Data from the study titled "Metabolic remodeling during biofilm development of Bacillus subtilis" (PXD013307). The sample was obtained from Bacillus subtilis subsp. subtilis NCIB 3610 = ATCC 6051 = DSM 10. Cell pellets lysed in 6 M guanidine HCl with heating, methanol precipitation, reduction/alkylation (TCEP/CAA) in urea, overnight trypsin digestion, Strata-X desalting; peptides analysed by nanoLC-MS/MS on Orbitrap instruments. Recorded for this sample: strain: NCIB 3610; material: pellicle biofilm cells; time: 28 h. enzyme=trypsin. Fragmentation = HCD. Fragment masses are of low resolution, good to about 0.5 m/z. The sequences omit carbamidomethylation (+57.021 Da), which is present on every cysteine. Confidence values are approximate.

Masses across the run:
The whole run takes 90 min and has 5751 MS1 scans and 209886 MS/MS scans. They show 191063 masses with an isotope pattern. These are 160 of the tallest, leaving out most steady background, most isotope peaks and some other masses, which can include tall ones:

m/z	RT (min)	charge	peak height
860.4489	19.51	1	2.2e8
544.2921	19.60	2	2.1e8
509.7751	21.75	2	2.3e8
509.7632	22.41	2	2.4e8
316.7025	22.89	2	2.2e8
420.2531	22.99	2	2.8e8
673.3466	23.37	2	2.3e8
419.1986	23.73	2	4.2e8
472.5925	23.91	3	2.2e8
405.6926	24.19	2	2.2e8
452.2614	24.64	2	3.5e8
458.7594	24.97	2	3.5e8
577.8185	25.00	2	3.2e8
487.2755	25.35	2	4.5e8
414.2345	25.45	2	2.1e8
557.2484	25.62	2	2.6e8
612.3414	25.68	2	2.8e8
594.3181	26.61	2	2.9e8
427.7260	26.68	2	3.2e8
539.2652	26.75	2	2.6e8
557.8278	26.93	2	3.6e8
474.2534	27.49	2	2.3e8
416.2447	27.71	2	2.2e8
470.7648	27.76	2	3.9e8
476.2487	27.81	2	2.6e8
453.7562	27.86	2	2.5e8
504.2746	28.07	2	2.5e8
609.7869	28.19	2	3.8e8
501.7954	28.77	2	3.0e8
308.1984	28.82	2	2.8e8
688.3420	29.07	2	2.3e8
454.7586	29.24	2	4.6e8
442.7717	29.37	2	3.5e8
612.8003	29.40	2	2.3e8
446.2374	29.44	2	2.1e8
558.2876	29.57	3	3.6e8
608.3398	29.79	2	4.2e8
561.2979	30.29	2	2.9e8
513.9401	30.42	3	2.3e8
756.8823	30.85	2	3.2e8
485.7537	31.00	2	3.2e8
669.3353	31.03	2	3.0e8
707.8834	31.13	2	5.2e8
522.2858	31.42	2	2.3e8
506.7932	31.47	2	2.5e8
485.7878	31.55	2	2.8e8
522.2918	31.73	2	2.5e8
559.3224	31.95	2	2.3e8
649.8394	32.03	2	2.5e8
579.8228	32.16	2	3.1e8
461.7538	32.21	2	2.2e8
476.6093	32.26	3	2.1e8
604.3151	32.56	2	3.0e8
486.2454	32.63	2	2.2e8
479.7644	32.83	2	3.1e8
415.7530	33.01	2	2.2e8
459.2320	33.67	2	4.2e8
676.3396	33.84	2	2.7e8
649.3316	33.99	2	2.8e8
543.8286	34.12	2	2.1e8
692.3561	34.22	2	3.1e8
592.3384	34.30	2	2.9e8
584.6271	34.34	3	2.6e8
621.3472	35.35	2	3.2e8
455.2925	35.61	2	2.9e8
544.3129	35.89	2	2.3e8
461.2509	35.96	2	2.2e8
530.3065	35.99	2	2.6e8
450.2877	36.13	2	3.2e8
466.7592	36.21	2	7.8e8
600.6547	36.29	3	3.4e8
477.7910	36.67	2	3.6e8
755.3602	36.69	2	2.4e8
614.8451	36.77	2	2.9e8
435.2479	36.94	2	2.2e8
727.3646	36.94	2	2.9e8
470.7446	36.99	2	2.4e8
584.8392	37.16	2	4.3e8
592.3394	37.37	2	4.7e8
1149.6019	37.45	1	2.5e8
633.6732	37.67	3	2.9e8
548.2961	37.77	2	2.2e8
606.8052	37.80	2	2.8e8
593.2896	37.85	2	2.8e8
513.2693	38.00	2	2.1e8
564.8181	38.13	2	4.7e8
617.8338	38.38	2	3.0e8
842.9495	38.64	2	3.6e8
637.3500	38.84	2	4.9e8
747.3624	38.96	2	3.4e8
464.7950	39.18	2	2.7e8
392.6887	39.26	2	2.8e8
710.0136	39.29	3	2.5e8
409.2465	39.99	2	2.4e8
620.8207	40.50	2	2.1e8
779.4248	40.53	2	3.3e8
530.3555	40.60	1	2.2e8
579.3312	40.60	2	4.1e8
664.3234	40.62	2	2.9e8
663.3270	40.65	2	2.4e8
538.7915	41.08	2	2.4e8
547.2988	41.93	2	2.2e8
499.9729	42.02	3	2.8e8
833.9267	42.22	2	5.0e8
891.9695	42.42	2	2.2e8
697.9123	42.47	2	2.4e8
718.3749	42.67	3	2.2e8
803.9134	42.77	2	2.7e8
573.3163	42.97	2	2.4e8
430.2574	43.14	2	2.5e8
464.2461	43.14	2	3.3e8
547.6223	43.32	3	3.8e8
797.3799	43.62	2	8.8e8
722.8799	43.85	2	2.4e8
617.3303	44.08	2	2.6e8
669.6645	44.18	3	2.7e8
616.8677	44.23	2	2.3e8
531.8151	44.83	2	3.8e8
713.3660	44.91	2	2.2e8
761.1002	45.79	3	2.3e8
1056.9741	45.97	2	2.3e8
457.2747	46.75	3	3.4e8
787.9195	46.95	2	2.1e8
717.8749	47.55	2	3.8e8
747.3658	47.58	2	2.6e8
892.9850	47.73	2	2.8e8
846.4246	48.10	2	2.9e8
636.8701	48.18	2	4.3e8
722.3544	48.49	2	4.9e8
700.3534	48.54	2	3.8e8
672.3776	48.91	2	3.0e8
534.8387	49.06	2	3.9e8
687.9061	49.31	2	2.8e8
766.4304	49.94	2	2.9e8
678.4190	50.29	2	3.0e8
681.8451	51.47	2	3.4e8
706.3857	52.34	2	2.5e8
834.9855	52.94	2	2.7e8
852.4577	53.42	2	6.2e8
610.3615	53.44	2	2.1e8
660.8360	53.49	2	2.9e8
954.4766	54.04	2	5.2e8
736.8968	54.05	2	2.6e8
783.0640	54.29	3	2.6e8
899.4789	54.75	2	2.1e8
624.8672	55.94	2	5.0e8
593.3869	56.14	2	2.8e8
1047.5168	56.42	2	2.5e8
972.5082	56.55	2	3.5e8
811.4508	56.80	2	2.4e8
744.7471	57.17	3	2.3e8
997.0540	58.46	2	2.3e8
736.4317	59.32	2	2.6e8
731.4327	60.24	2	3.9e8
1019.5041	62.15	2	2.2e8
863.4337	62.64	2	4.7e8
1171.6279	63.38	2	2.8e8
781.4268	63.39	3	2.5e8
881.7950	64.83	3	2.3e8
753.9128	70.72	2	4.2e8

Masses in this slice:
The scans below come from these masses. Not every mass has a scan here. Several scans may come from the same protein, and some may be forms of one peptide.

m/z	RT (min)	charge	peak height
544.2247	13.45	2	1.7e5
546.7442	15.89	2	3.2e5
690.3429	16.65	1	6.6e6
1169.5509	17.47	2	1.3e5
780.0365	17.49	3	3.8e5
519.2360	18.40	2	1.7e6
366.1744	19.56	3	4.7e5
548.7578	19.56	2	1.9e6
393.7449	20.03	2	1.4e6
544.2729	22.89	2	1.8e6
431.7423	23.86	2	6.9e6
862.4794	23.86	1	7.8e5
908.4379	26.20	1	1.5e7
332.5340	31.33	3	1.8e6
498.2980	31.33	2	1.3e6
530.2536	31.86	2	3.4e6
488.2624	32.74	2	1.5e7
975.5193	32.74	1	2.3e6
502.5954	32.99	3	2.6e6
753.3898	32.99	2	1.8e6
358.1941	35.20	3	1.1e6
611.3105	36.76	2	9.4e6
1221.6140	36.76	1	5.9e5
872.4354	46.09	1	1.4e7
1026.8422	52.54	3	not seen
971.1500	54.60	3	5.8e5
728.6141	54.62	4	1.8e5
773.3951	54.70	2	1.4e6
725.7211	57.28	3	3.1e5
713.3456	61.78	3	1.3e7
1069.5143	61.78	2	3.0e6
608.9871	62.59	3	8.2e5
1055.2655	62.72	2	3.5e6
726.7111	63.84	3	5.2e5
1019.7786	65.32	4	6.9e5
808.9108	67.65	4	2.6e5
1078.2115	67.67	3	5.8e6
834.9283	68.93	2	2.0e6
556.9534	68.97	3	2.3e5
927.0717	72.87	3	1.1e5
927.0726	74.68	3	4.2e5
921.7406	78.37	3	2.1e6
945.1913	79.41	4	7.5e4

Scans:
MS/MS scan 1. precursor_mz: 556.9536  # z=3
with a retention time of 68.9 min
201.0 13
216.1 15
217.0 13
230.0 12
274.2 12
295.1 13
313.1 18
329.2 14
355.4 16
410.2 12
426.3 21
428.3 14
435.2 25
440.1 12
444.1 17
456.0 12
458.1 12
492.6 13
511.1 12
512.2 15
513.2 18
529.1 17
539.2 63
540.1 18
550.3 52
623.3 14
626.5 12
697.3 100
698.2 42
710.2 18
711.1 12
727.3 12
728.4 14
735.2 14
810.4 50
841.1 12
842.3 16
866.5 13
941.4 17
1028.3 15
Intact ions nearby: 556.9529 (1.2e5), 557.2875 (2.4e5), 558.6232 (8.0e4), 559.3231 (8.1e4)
Proposed peptides:
* NTPSQLSMLFDFLR (confidence 99%)
Ion assignments: b2 at 216.1, b3-H2O at 295.1, b3 at 313.1, y3 at 435.2, y4 at 550.3, b6-H2O at 623.3, y5 at 697.3, y5 iso1 at 698.2, y12^2 at 727.3, b7 at 728.4, y6 at 810.4, y7 at 941.4, y8 at 1028.3

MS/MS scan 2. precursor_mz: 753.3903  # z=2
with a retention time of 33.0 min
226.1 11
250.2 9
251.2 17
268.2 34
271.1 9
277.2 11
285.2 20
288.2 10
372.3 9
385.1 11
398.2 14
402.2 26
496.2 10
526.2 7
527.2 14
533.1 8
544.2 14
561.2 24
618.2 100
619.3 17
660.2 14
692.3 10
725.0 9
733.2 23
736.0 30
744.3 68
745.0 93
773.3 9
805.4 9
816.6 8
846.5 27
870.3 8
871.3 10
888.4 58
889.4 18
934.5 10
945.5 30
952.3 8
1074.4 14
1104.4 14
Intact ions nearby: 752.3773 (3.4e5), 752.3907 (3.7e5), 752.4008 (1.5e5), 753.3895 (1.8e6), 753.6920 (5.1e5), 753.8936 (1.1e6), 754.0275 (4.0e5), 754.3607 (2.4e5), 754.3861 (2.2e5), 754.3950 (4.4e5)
Proposed peptides:
* QRFEVIDSENLR (confidence 99%)
Ion assignments: b2-NH3 at 268.2, y2-NH3 at 271.1, b2 at 285.2, y2 at 288.2, y3-NH3 at 385.1, y3 at 402.2, a4 at 533.1, b4-NH3 at 544.2, b4 at 561.2, y5 at 618.2, y5 iso1 at 619.3, b5 at 660.2, y6 at 733.2, p-H2O^2 at 744.3, b6 at 773.3, y7 at 846.5, b7-H2O at 870.3, b7-NH3 at 871.3, b7 at 888.4, b7 iso1 at 889.4, y8 at 945.5, y9 at 1074.4, b9 at 1104.4

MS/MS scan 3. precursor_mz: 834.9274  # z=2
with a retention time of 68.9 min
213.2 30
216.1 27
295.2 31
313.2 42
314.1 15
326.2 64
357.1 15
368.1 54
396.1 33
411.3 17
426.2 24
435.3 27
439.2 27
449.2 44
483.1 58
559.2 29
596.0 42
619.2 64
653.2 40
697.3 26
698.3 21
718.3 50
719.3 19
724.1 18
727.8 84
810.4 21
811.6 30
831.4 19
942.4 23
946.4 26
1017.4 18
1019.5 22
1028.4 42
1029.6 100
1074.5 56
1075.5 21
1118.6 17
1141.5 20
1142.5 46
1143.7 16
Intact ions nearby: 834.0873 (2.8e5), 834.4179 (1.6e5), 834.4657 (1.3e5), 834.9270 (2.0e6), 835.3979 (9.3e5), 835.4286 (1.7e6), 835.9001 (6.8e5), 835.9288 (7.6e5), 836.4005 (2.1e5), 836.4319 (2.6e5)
Same neutral mass as scan 1, in a different charge state and at about the same time. Recurring here: scan 1's b2, b3, y3, y5, y6 and y8.
Proposed peptides:
* NTPSQLSMLFDFLR (confidence 99%)
Ion assignments: b2 at 216.1, b3-H2O at 295.2, b3 at 313.2, y3 at 435.3, y5 at 697.3, y12^2 at 727.8, y6 at 810.4, a8 at 831.4, y8 at 1028.4, y9 at 1141.5

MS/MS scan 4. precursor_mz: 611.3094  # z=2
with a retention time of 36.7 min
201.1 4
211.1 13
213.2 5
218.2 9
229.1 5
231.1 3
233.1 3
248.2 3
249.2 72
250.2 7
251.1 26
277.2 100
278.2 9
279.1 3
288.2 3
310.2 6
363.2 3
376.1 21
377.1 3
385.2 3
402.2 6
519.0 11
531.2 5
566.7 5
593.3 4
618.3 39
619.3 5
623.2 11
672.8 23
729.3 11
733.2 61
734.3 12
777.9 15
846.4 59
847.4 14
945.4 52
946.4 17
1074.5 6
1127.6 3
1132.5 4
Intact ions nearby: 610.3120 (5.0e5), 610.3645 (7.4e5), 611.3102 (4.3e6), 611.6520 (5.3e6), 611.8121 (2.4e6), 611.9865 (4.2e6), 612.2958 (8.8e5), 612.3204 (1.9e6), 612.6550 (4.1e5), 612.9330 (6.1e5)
Relative to scan 2, the neutral mass is about 284.16 Da lighter. Shared peaks include that scan's y2, y3, y5, y6, y7, y8 and y9. Shifted by that mass: that scan's b4 to 277.2 (b2 here), b5 to 376.1 (b3 here).
Proposed peptides:
* FEVIDSENLR (confidence 99%)
Ion assignments: a2 at 249.2, b2 at 277.2, y2 at 288.2, b3 at 376.1, b3 iso1 at 377.1, y3-NH3 at 385.2, y3 at 402.2, y4 at 531.2, y5 at 618.3, y5 iso1 at 619.3, y6 at 733.2, y6 iso1 at 734.3, y7 at 846.4, y7 iso1 at 847.4, y8 at 945.4, y8 iso1 at 946.4, y9 at 1074.5

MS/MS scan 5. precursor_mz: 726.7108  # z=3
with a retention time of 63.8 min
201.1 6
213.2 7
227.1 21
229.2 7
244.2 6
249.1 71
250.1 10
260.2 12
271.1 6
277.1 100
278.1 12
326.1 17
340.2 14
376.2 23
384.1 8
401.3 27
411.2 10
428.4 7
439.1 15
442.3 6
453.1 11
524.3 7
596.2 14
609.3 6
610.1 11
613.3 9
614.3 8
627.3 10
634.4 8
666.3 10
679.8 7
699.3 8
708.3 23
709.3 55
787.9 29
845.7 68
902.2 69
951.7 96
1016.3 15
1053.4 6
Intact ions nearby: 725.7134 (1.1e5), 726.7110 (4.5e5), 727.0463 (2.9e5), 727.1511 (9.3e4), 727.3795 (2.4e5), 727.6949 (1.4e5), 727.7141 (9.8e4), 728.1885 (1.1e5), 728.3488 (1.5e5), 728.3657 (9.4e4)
Proposed peptides:
* FEVIDSENLREIVENMIK (confidence 90%)
Ion assignments: a2 at 249.1, y2 at 260.2, b2 at 277.1, b3 at 376.2, b9^2 at 524.3, y5 at 634.4, y11^2 at 679.8, y13^2 at 787.9, y14^2 at 845.7, y15^2 at 902.2, y16^2 at 951.7, y17^2 or b17^2 at 1016.3

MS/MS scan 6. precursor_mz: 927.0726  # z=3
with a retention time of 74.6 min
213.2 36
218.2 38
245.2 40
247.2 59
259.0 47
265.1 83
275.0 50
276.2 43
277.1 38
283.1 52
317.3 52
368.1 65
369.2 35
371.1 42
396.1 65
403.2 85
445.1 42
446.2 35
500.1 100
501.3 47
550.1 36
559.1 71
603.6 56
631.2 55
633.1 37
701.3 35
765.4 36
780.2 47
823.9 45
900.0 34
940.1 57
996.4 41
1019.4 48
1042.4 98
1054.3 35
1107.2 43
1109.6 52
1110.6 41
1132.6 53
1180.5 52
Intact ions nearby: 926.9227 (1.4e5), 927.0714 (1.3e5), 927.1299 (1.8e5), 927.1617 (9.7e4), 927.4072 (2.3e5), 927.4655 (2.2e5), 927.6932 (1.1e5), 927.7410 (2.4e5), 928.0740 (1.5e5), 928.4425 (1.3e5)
Proposed peptides:
* EYQM(ox)EGFAMFEHMIESIEDEVAK (confidence 85%)
Ion assignments: y2 at 218.2, a2 at 265.1, y3 at 317.3, y15^3 at 603.6, y12^2 at 701.3, y13^2 at 765.4, y16^2 at 940.1, y9 at 1019.4, y18^2 at 1042.4, y10 at 1132.6

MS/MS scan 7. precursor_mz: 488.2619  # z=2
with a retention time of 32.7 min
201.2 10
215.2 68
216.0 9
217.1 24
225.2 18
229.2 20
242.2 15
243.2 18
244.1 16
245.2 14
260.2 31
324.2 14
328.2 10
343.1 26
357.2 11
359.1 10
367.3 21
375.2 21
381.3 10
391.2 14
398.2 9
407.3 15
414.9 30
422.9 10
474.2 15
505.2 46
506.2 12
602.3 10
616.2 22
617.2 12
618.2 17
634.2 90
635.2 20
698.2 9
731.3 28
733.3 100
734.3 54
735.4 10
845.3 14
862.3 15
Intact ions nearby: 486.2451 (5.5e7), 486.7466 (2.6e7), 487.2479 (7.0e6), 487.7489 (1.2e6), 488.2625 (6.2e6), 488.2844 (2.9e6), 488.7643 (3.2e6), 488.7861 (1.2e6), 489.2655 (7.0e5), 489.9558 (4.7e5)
Proposed peptides:
* EIVENMIK (confidence 99%)
Ion assignments: a2 at 215.2, y2-H2O at 242.2, b2 or y2-NH3 at 243.2, y2 at 260.2, b3-H2O at 324.2, y6^2 at 367.3, y3 at 391.2, y4 at 505.2, y4 iso1 at 506.2, y5 at 634.2, y5 iso1 at 635.2, b6-H2O at 698.2, y6 at 733.3, y6 iso1 at 734.3

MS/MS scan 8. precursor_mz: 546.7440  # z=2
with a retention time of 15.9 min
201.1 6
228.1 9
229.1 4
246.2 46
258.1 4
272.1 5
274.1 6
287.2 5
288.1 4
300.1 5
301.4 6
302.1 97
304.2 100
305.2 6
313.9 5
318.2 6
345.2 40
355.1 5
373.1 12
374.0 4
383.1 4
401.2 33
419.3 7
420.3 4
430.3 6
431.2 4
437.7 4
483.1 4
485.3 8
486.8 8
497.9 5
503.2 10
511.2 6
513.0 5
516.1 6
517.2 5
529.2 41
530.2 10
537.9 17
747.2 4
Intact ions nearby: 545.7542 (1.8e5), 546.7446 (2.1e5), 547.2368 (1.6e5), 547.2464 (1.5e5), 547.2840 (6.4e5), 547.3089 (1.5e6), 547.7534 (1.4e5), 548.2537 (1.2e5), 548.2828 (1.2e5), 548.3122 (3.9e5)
Proposed peptides: unidentified

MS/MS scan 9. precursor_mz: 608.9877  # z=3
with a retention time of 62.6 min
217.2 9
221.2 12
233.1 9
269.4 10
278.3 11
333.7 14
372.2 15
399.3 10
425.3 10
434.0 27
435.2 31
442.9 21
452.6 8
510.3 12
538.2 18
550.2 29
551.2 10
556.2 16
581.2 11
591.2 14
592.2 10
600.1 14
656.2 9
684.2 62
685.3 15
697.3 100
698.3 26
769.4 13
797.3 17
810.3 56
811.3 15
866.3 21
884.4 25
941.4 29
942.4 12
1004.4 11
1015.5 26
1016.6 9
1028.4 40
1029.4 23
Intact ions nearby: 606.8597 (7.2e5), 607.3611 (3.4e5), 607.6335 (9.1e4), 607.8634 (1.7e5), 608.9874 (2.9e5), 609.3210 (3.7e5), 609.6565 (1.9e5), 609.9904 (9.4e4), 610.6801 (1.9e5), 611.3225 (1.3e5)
Compared with scan 3, the neutral mass is about 156.10 Da heavier. The peaks in common include that scan's y3, y5, y6 and y8. Moved by the same mass: scan 3's b2 to 372.2 (b3 here).
Proposed peptides:
* RNTPSQLSMLFDFLR (confidence 99%)
Ion assignments: b3 at 372.2, b7^2 at 399.3, y3 at 435.2, b8^2 at 442.9, b5-H2O at 538.2, y4 at 550.2, y4 iso1 at 551.2, b5 at 556.2, b6 at 684.2, b6 iso1 at 685.3, y5 at 697.3, y5 iso1 at 698.3, b7 at 797.3, y6 at 810.3, y6 iso1 at 811.3, b8 at 884.4, y7 at 941.4, y7 iso1 at 942.4, b9 at 1015.5, b9 iso1 at 1016.6, y8 at 1028.4, y8 iso1 at 1029.4

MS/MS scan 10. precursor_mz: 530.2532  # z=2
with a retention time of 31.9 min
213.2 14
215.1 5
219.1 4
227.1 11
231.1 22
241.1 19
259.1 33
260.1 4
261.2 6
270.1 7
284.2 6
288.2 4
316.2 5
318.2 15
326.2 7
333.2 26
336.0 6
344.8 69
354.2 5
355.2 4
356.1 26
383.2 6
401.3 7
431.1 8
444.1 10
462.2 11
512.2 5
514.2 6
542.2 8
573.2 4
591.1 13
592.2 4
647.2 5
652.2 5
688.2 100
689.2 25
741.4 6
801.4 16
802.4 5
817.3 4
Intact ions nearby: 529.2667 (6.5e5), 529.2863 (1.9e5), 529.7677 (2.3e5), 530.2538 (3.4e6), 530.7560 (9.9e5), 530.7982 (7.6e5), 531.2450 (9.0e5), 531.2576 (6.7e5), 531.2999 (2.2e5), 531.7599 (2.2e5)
Proposed peptides:
* EELPEEWK (confidence 99%)
Ion assignments: a2 at 231.1, b2-H2O at 241.1, b2 at 259.1, y2-NH3 at 316.2, y2 at 333.2, y5^2 at 344.8, b3-H2O at 354.2, y6^2 at 401.3, y3-H2O at 444.1, y3 at 462.2, y4-H2O at 573.2, y4 at 591.1, y4 iso1 at 592.2, y5 at 688.2, y5 iso1 at 689.2, y6 at 801.4, y6 iso1 at 802.4

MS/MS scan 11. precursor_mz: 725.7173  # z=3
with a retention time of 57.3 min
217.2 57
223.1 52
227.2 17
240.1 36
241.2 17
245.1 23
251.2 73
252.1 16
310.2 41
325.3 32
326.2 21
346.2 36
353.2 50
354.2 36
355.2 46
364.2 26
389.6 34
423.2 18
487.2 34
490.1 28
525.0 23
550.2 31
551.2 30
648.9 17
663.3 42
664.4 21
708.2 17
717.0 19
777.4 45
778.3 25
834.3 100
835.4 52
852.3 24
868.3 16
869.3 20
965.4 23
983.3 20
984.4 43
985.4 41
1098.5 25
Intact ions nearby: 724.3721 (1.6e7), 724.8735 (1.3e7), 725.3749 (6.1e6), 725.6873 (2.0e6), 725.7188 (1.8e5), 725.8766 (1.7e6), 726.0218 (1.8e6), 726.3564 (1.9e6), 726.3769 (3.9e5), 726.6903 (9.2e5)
Proposed peptides: not identified

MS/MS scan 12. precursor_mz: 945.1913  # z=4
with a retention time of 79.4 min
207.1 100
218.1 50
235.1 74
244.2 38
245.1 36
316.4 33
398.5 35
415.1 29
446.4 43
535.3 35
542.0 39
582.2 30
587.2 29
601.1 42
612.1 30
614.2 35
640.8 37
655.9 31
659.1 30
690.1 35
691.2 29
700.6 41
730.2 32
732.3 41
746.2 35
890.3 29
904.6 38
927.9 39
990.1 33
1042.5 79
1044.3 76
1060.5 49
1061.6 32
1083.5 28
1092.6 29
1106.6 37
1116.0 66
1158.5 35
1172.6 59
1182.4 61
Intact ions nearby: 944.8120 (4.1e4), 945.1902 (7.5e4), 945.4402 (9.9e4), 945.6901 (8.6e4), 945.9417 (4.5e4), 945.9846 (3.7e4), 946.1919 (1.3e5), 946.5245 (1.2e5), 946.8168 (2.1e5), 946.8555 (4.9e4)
Proposed peptides:
* AYAQTNPLREYQMEGFAMFEHMIESIEDEVAK (confidence 90%)
Ion assignments: a2 at 207.1, y2 at 218.1, b2 at 235.1, y4 at 446.4, b5 at 535.3, b7 at 746.2, y8 at 890.3, y15^2 at 904.6, y18^2 or b18-H2O^2 at 1042.5, y19^2 at 1106.6, y29^3 at 1158.5

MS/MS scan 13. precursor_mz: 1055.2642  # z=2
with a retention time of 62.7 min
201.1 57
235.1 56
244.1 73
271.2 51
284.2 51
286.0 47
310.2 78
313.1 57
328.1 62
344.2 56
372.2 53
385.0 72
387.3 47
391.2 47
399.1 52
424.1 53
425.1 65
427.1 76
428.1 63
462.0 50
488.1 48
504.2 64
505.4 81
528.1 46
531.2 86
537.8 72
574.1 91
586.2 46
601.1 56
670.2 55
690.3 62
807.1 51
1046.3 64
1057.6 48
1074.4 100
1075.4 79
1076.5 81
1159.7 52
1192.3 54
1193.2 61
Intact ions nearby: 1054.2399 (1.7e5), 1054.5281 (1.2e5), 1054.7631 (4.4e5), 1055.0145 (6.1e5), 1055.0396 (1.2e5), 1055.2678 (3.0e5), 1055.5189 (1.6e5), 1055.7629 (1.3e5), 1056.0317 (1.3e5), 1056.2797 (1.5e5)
Proposed peptides: no reliable match

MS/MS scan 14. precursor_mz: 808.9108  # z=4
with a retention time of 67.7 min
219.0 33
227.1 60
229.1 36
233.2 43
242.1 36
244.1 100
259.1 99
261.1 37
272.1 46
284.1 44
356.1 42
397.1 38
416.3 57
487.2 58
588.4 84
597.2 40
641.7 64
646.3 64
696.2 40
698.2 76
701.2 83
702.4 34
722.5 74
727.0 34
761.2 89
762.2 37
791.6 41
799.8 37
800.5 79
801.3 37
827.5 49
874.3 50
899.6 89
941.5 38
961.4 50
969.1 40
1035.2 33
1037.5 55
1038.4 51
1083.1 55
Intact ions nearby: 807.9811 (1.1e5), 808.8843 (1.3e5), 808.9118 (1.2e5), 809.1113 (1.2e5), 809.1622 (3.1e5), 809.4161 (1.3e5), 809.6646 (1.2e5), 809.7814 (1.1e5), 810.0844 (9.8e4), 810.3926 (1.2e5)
Proposed peptides:
* EELPEEWKLDGLVDLINTTYLDEGALEK (confidence 90%)
Ion assignments: y6 at 646.3, y7 at 761.2, y7 iso1 at 762.2, b14^2 at 827.5, y8 at 874.3, y9 at 1037.5

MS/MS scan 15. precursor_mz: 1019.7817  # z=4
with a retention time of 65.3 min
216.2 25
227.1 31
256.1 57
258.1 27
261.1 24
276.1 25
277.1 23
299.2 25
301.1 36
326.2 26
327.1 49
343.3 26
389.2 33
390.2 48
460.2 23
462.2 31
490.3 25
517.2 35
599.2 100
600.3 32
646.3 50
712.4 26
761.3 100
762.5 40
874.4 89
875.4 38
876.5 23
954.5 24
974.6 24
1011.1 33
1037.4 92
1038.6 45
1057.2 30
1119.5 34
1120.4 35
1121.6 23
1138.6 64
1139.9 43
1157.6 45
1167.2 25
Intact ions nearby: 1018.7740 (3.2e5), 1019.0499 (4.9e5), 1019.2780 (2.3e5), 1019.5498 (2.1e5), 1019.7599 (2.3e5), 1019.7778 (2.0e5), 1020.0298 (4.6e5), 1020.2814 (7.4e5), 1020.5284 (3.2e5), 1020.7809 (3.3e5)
Compared with scan 14, this peptide measures about 843.48 Da heavier. The peaks in common include scan 14's y6, y7, y8 and y9.
Proposed peptides:
* AIAAYTPREELPEEWKLDGLVDLINTTYLDEGALEK (confidence 90%)
Ion assignments: b3 at 256.1, y2-H2O at 258.1, y2 at 276.1, a4 at 299.2, b4 at 327.1, y3 at 389.2, y4 at 460.2, b5 at 490.3, y5 at 517.2, y6 at 646.3, b13-H2O^2 at 712.4, y7 at 761.3, y8 at 874.4, y8 iso1 at 875.4, y9 at 1037.4, y9 iso1 at 1038.6, b18^2 at 1057.2, y10 at 1138.6

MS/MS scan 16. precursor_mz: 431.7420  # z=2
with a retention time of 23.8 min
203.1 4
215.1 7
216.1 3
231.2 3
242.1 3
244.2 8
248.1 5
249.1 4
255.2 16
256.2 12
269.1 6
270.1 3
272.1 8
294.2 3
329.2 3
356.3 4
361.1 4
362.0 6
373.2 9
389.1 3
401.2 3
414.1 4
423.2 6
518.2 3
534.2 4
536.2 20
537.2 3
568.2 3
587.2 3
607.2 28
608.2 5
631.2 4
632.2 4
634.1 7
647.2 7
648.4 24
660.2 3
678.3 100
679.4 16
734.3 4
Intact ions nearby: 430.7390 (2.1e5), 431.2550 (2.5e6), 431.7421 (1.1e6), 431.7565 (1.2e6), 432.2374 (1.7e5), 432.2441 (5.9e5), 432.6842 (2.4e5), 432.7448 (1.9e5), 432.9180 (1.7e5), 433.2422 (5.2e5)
Proposed peptides:
* AIAAYTPR (confidence 99%)
Ion assignments: y2-NH3 at 255.2, b3 at 256.2, y2 at 272.1, y3 at 373.2, y4-H2O at 518.2, y4 at 536.2, y4 iso1 at 537.2, y5 at 607.2, y5 iso1 at 608.2, y6 at 678.3, y6 iso1 at 679.4

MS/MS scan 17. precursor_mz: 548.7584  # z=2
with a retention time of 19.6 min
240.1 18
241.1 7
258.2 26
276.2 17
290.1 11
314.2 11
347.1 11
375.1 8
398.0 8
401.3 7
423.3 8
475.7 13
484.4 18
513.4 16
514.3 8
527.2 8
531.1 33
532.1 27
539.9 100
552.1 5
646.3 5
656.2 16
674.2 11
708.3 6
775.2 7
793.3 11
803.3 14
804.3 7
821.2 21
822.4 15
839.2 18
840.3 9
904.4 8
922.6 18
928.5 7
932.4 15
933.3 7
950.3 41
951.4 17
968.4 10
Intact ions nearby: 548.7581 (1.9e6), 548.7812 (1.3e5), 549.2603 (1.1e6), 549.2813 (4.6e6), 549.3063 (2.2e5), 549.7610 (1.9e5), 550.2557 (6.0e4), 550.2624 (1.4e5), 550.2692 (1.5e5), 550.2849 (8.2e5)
Proposed peptides:
* EQMREFEK (confidence 99%)
Ion assignments: b2-H2O at 240.1, b2 at 258.2, y2 at 276.2, y3 at 423.3, y7^2 at 484.4, b4-H2O at 527.2, p-H2O^2 at 539.9, y4 at 552.1, a5 at 646.3, b5-H2O at 656.2, b5 at 674.2, y5 at 708.3, a6 at 793.3, b6-H2O at 803.3, b6 at 821.2, y6 at 839.2, y6 iso1 at 840.3, b7-H2O at 932.4, b7 at 950.3, b7 iso1 at 951.4

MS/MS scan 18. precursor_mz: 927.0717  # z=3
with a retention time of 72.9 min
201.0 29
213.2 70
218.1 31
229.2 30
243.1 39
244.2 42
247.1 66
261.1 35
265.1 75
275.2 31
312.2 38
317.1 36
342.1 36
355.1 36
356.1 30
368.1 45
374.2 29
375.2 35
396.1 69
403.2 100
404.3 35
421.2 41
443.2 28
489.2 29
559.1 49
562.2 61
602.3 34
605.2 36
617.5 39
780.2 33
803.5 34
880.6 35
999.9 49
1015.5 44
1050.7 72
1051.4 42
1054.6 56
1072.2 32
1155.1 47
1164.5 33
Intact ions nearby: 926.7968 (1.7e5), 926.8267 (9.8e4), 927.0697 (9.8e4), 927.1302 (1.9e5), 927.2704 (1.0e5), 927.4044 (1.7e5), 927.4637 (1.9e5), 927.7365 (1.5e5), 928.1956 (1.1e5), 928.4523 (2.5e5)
Proposed peptides:
* EYQMEGFAMFEHM(ox)IESIEDEVAK (confidence 30%)
* EYQMEGFAM(ox)FEHMIESIEDEVAK (confidence 25%)
Positional isomers that this scan does not fully resolve.
Ion assignments under the best match: y2-NH3 at 201.0, y2 at 218.1, a2 at 265.1, y3 at 317.1, b3 at 421.2, b7^2 at 443.2, y7 at 803.5

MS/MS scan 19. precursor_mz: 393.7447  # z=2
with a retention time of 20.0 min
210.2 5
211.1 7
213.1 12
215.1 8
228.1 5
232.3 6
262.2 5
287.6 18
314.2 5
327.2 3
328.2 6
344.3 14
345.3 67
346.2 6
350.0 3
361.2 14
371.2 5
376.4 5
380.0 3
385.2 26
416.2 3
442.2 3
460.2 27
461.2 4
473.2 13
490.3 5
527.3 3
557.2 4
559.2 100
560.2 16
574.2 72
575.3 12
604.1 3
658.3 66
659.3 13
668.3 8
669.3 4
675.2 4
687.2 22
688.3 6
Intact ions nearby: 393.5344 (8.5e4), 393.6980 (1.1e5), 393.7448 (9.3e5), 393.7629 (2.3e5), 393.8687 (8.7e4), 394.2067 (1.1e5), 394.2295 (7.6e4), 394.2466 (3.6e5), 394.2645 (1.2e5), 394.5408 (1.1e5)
Proposed peptides:
* KVVDIGR (confidence 90%)
Ion assignments: b2-H2O at 210.2, b2-NH3 at 211.1, y2-NH3 at 215.1, b2 at 228.1, y2 at 232.3, y3-NH3 at 328.2, y3 at 345.3, y4 at 460.2, y4 iso1 at 461.2, y5 at 559.2, y5 iso1 at 560.2, y6 at 658.3, y6 iso1 at 659.3

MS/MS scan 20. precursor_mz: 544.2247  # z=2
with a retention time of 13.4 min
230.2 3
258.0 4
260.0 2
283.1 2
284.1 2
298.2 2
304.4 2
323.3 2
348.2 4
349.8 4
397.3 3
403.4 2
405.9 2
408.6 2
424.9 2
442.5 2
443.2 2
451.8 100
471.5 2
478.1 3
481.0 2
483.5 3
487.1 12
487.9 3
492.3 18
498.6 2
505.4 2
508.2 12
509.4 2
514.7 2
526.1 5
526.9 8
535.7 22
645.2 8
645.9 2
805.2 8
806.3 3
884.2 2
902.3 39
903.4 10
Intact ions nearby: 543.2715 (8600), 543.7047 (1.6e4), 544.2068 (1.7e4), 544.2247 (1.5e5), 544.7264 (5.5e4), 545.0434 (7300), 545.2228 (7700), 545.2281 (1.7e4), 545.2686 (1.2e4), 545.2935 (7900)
Proposed peptides:
* NAPCHCGSGK (confidence 99%)
Ion assignments: b3 at 283.1, y6^2 at 323.3, y4 at 348.2, b4 at 443.2, y8^2 at 451.8, y9-H2O^2 at 478.1, y9^2 at 487.1, y5 at 508.2, y5 iso1 at 509.4, y6 at 645.2, y7 at 805.2, y7 iso1 at 806.3, y8 at 902.3, y8 iso1 at 903.4

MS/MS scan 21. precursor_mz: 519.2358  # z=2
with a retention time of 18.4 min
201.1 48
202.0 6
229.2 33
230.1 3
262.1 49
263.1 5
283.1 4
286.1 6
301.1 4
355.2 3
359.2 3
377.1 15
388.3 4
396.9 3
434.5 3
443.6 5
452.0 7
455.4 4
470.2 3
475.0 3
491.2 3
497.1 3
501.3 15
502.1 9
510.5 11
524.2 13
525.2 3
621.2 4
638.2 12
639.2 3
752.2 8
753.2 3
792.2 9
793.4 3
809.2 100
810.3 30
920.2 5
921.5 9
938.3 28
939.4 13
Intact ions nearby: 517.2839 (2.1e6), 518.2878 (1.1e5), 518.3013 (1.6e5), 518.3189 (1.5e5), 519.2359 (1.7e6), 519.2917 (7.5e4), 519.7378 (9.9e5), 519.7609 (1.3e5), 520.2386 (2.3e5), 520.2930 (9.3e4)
Proposed peptides:
* VEGNNFDSR (confidence 99%)
Ion assignments: a2 at 201.1, b2 at 229.2, y2 at 262.1, b3 at 286.1, y3-H2O at 359.2, y3 at 377.1, b5-NH3 at 497.1, p-H2O^2 at 510.5, y4 at 524.2, y4 iso1 at 525.2, y5-NH3 at 621.2, y5 at 638.2, y5 iso1 at 639.2, y6 at 752.2, y6 iso1 at 753.2, y7-NH3 at 792.2, y7-NH3 iso1 at 793.4, y7 at 809.2, y7 iso1 at 810.3, y8 at 938.3, y8 iso1 at 939.4

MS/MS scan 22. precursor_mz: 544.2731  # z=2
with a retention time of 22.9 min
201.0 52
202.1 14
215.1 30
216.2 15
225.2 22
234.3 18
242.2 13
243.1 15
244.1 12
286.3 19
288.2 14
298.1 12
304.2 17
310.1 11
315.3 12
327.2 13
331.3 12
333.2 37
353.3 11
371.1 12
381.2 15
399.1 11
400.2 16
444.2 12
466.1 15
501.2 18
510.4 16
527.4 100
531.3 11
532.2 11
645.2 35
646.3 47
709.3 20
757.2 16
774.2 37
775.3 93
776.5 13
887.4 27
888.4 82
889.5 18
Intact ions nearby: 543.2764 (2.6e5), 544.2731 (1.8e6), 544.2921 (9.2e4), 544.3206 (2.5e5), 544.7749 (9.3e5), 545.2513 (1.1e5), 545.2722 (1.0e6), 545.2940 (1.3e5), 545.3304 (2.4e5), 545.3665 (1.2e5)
Proposed peptides:
* AEIENNLER (confidence 99%)
Ion assignments: b2 at 201.0, a3 or y2-H2O at 286.3, y2 at 304.2, y3-H2O at 399.1, y3-NH3 at 400.2, y7^2 at 444.2, y4 at 531.3, y5 at 645.2, y6-NH3 at 757.2, y6 at 774.2, y7 at 887.4

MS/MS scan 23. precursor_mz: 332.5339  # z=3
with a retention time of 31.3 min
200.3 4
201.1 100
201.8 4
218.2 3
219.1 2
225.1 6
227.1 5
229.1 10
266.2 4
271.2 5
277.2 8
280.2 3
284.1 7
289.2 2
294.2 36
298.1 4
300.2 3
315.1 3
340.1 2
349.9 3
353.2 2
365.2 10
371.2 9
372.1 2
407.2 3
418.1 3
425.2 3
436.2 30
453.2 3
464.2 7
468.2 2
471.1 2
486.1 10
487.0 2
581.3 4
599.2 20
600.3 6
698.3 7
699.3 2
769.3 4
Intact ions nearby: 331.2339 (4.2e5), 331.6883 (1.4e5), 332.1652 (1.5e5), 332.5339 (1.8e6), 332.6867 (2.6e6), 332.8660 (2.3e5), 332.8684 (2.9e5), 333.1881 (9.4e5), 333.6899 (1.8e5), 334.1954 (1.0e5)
Proposed peptides:
* LLAVLDSHK (confidence 99%)
Ion assignments: b2 at 227.1, b3-H2O at 280.2, y2 at 284.1, b3 at 298.1, y5^2 at 300.2, y3 at 371.2, y3 iso1 at 372.1, b8^2 at 425.2, y4-H2O at 468.2, y4 at 486.1, y4 iso1 at 487.0, y5 at 599.2, y5 iso1 at 600.3, y6 at 698.3, y6 iso1 at 699.3, y7 at 769.3

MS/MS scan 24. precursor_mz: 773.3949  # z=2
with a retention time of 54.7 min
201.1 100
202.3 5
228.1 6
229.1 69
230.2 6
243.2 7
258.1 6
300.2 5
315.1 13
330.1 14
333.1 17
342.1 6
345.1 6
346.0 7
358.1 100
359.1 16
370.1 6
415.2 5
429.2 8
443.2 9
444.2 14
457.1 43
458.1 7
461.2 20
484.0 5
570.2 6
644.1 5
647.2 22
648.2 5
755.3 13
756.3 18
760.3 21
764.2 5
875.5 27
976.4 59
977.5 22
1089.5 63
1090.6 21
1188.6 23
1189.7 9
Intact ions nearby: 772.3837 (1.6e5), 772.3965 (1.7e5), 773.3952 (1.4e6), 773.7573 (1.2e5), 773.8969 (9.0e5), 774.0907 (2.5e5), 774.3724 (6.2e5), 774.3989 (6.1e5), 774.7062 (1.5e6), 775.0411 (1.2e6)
Proposed peptides:
* DIEVITDLWQGEK (confidence 99%)
Ion assignments: a2 at 201.1, b2 at 229.1, y2-H2O at 258.1, y3-H2O at 315.1, a3 at 330.1, y3 at 333.1, b3 at 358.1, b3 iso1 at 359.1, a4 at 429.2, y4-H2O at 443.2, y4-NH3 at 444.2, b4 at 457.1, b4 iso1 at 458.1, y4 at 461.2, b5 at 570.2, y5 at 647.2, y5 iso1 at 648.2, y6 at 760.3, p-H2O^2 at 764.2, y7 at 875.5, y8 at 976.4, y8 iso1 at 977.5, y9 at 1089.5, y9 iso1 at 1090.6, y10 at 1188.6, y10 iso1 at 1189.7

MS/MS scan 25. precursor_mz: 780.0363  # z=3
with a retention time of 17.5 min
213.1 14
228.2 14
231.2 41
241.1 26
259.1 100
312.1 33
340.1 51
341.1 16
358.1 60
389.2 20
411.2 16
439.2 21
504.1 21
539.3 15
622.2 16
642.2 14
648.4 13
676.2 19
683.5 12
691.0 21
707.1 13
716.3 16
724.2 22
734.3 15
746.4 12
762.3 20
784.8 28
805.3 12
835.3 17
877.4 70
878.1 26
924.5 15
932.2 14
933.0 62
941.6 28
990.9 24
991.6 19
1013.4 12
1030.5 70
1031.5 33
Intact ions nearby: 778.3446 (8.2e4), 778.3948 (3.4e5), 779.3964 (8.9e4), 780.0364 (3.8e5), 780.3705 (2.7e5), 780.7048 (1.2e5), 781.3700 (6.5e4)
Proposed peptides:
* EEVVQGQTTAHQPQEGDDNKK (confidence 99%)
Ion assignments: a2 at 231.2, b2-H2O at 241.1, b2 at 259.1, b3-H2O at 340.1, b3 at 358.1, y3 at 389.2, b4-H2O at 439.2, y4 at 504.1, b6 at 642.2, y11^2 at 648.4, y6 at 676.2, y13^2 at 734.3, y14^2 at 784.8, y7 at 805.3, y16^2 at 877.4, y17^2 at 941.6, y18^2 at 990.9, y9-NH3 at 1013.4, y9 at 1030.5, y9 iso1 at 1031.5

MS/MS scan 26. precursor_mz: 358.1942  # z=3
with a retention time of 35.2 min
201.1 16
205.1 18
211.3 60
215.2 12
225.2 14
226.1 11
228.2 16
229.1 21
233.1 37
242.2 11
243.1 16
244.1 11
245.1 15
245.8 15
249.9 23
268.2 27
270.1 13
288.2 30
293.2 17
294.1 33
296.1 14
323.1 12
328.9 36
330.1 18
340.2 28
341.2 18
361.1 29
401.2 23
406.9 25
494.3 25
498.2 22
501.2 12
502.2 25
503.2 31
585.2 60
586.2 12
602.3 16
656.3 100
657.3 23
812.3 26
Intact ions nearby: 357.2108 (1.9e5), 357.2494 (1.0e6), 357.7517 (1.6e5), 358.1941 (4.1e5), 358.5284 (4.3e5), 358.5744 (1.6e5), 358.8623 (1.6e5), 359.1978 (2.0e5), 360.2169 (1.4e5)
Proposed peptides:
* LFGVASHWR (confidence 99%)
Ion assignments: a2 at 233.1, b2-H2O at 243.1, b5^2 at 245.1, b6^2 at 288.2, y4^2 at 293.2, y5^2 at 328.9, y2 at 361.1, y7^2 at 406.9, y3 at 498.2, y4 at 585.2, y4 iso1 at 586.2, y5 at 656.3, y5 iso1 at 657.3, y7 at 812.3

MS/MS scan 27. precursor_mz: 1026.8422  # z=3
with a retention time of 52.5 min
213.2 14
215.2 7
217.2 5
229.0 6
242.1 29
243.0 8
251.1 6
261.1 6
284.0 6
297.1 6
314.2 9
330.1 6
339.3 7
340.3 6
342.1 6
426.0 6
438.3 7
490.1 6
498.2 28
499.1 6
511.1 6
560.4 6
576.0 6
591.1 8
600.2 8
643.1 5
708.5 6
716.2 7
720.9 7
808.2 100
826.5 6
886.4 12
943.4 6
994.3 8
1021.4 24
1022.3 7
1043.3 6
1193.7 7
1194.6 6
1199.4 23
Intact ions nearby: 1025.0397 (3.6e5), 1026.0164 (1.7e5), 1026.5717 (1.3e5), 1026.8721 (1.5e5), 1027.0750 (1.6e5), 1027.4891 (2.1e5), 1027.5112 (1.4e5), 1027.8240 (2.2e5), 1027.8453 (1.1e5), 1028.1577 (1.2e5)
Proposed peptides: no confident match

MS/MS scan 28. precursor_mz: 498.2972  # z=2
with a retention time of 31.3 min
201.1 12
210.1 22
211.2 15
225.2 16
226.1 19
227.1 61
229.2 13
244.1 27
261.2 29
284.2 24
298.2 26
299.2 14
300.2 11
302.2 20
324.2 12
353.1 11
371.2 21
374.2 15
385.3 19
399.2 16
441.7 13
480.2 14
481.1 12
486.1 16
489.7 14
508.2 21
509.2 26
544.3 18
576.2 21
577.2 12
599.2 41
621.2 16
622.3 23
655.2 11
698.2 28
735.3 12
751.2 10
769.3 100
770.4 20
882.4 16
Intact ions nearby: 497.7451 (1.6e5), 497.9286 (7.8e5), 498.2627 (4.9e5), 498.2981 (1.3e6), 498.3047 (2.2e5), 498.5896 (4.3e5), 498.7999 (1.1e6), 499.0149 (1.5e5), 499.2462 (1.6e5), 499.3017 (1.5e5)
Same neutral mass as scan 23, at another charge and at about the same time. Recurring here: scan 23's b2, b3, y2, y3, y4, y5, y6 and y7.
Proposed peptides:
* LLAVLDSHK (confidence 99%)
Ion assignments: b2 at 227.1, y2 at 284.2, b3 at 298.2, y3-H2O at 353.1, y3 at 371.2, y7^2 at 385.3, y8^2 at 441.7, y4 at 486.1, y5 at 599.2, y6 at 698.2, y7 at 769.3, y7 iso1 at 770.4, y8 at 882.4

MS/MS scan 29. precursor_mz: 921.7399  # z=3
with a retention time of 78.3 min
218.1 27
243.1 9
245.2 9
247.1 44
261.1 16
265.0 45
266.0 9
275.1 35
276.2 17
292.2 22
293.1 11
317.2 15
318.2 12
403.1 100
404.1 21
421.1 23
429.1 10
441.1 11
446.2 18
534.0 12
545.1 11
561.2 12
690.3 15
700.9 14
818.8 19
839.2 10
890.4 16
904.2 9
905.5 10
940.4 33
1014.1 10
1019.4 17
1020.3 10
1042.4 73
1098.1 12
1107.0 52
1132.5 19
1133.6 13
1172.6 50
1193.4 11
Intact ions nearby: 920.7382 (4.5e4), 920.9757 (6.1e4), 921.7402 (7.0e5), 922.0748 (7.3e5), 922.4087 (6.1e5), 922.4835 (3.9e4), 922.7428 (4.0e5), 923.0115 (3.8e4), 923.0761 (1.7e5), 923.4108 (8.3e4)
Relative to scan 6, this peptide measures about 16.00 Da lighter. The peaks in common include scan 6's y2, y3, y9, y10, y12^2, y16^2 and y18^2.
Proposed peptides:
* EYQMEGFAMFEHMIESIEDEVAK (confidence 99%)
Ion assignments: y2 at 218.1, a2 at 265.0, b2-H2O at 275.1, y3 at 317.2, b3-H2O at 403.1, b3 at 421.1, y4 at 446.2, y5 at 561.2, y6 at 690.3, y12^2 at 700.9, y14^2 at 839.2, y8 at 890.4, y16^2 at 940.4, y9 at 1019.4, y9 iso1 at 1020.3, y18^2 at 1042.4, y10 at 1132.5, y10 iso1 at 1133.6

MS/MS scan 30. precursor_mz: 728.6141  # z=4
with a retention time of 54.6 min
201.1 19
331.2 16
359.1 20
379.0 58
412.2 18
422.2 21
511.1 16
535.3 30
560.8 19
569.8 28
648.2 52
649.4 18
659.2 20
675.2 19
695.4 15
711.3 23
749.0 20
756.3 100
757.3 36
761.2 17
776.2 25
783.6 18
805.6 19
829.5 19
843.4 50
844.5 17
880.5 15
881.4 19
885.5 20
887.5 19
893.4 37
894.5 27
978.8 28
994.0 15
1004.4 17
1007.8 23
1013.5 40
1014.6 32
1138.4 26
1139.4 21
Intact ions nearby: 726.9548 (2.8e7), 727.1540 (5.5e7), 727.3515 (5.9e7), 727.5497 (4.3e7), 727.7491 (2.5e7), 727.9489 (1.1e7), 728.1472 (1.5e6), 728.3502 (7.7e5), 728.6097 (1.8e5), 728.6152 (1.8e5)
Proposed peptides:
* EKHDELWSLPGGFCEIGLSPAENVVK (confidence 90%)
Ion assignments: y8^2 at 422.2, b9^2 at 569.8, y6 at 659.2, b12^2 at 675.2, b13^2 at 749.0, y7 at 756.3, y7 iso1 at 757.3, y8 at 843.4, y8 iso1 at 844.5, y24^3 at 885.5, y17^2 at 887.5, b15^2 at 893.4, y10 at 1013.5, y10 iso1 at 1014.6, b9 at 1138.4, b9 iso1 at 1139.4

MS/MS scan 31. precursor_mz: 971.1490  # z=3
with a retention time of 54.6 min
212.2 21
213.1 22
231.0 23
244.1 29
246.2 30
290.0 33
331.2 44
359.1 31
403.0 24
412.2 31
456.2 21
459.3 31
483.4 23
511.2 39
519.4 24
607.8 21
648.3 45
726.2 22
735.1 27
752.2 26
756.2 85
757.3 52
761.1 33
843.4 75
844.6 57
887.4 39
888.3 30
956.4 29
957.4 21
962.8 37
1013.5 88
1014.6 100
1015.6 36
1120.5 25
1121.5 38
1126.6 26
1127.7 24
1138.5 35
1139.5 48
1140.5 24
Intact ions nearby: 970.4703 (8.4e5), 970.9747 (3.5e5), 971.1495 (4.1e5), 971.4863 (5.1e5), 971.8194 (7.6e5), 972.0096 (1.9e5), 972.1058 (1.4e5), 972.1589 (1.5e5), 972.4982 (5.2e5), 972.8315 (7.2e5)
Same neutral mass as scan 30, in a different charge state and at about the same time. Shared peaks include scan 30's b9, y7, y8, y10 and y17^2.
Proposed peptides:
* EKHDELWSLPGGFCEIGLSPAENVVK (confidence 90%)
Ion assignments: y2 at 246.2, y4 at 459.3, b6 at 752.2, y7 at 756.2, y7 iso1 at 757.3, y8 at 843.4, y17^2 at 887.4, y9 at 956.4, y9 iso1 at 957.4, y10 at 1013.5, b9-H2O at 1120.5, y11 at 1126.6, y11 iso1 at 1127.7, b9 at 1138.5

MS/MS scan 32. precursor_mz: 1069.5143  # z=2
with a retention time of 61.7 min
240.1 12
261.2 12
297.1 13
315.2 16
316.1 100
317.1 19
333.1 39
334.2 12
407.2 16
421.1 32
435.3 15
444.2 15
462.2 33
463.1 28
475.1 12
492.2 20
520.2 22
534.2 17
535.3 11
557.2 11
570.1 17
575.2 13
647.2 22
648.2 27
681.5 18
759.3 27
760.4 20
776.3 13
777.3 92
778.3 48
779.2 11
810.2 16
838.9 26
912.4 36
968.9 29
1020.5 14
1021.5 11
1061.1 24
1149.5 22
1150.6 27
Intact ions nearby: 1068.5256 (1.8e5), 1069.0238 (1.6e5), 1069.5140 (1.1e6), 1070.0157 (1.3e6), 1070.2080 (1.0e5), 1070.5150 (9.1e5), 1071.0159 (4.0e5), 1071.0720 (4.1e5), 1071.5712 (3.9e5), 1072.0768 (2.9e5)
Proposed peptides:
* SDIFGKEPDEMLELIMDR (confidence 99%)
Ion assignments: b3 at 316.1, y3 at 421.1, b4 at 463.1, a5 at 492.2, b5 at 520.2, y4 at 534.2, y9^2 at 575.2, y5 at 647.2, b6 at 648.2, b7-H2O or y6-NH3 at 759.3, y6 at 776.3, b7 at 777.3, b7 iso1 at 778.3, y14^2 at 838.9, y15^2 at 912.4, y16^2 at 968.9, y8 at 1020.5, y8 iso1 at 1021.5, y9 at 1149.5

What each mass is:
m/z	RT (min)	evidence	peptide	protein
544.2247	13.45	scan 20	NAPCHCGSGK	secA
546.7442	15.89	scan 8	unknown	-
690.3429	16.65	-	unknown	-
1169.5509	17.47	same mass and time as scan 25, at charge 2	EEVVQGQTTAHQPQEGDDNKK	secA
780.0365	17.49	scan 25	EEVVQGQTTAHQPQEGDDNKK	secA
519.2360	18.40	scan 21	VEGNNFDSR	secA
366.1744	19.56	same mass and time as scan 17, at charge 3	EQMREFEK	secA
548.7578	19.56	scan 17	EQMREFEK	secA
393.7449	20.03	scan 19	KVVDIGR	secA
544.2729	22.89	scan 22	AEIENNLER	secA
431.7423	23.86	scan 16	AIAAYTPR	secA
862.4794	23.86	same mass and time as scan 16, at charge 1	AIAAYTPR	secA
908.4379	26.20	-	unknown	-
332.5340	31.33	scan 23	LLAVLDSHK	yjhB
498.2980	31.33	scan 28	LLAVLDSHK	yjhB
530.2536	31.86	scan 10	EELPEEWK	secA
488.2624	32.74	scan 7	EIVENMIK	secA
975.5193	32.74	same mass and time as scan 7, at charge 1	EIVENMIK	secA
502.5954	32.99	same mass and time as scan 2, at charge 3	QRFEVIDSENLR	secA
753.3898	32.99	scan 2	QRFEVIDSENLR	secA
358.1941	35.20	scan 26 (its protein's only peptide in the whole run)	LFGVASHWR	yjnA (rests on one peptide)
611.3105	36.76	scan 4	FEVIDSENLR	secA
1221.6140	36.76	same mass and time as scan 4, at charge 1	FEVIDSENLR	secA
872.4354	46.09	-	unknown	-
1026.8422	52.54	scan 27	unknown	-
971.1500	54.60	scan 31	EKHDELWSLPGGFCEIGLSPAENVVK	yjhB
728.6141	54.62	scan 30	EKHDELWSLPGGFCEIGLSPAENVVK	yjhB
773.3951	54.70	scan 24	DIEVITDLWQGEK	yjhB
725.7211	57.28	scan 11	unknown	-
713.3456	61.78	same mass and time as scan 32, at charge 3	SDIFGKEPDEMLELIMDR	secA
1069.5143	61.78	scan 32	SDIFGKEPDEMLELIMDR	secA
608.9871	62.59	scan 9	RNTPSQLSMLFDFLR	yjhB
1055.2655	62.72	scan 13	unknown	-
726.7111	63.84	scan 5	FEVIDSENLREIVENMIK	secA
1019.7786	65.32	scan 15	AIAAYTPREELPEEWKLDGLVDLINTTYLDEGALEK	secA
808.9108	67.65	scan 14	EELPEEWKLDGLVDLINTTYLDEGALEK	secA
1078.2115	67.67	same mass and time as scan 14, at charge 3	EELPEEWKLDGLVDLINTTYLDEGALEK	secA
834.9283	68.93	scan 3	NTPSQLSMLFDFLR	yjhB
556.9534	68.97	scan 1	NTPSQLSMLFDFLR	yjhB
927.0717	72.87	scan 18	EYQMEGFAMFEHM(ox)IESIEDEVAK (only a guess)	secA, if the peptide is right
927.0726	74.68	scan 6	EYQM(ox)EGFAMFEHMIESIEDEVAK	secA
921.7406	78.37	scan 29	EYQMEGFAMFEHMIESIEDEVAK	secA
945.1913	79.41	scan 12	AYAQTNPLREYQMEGFAMFEHMIESIEDEVAK	secA

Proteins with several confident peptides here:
- Scans 1, 3, 9, 23, 24, 28, 30 and 31: 5 peptides of Putative ADP-ribose pyrophosphatase YjhB (yjhB, C0SPC3). These scans cover residues 53-65, 89-114, 129-137 and 185-199 of its 208 residues.
- Scans 2, 4, 5, 6, 7, 10, 12, 14, 15, 16, 17, 19, 20, 21, 22, 25, 29 and 32: 17 peptides of Protein translocase subunit SecA (secA, P28366). These scans cover residues 585-593, 613-632, 638-691, 706-713, 742-773, 778-807 and 815-831 of its 841 residues. Scan 18 may belong here too.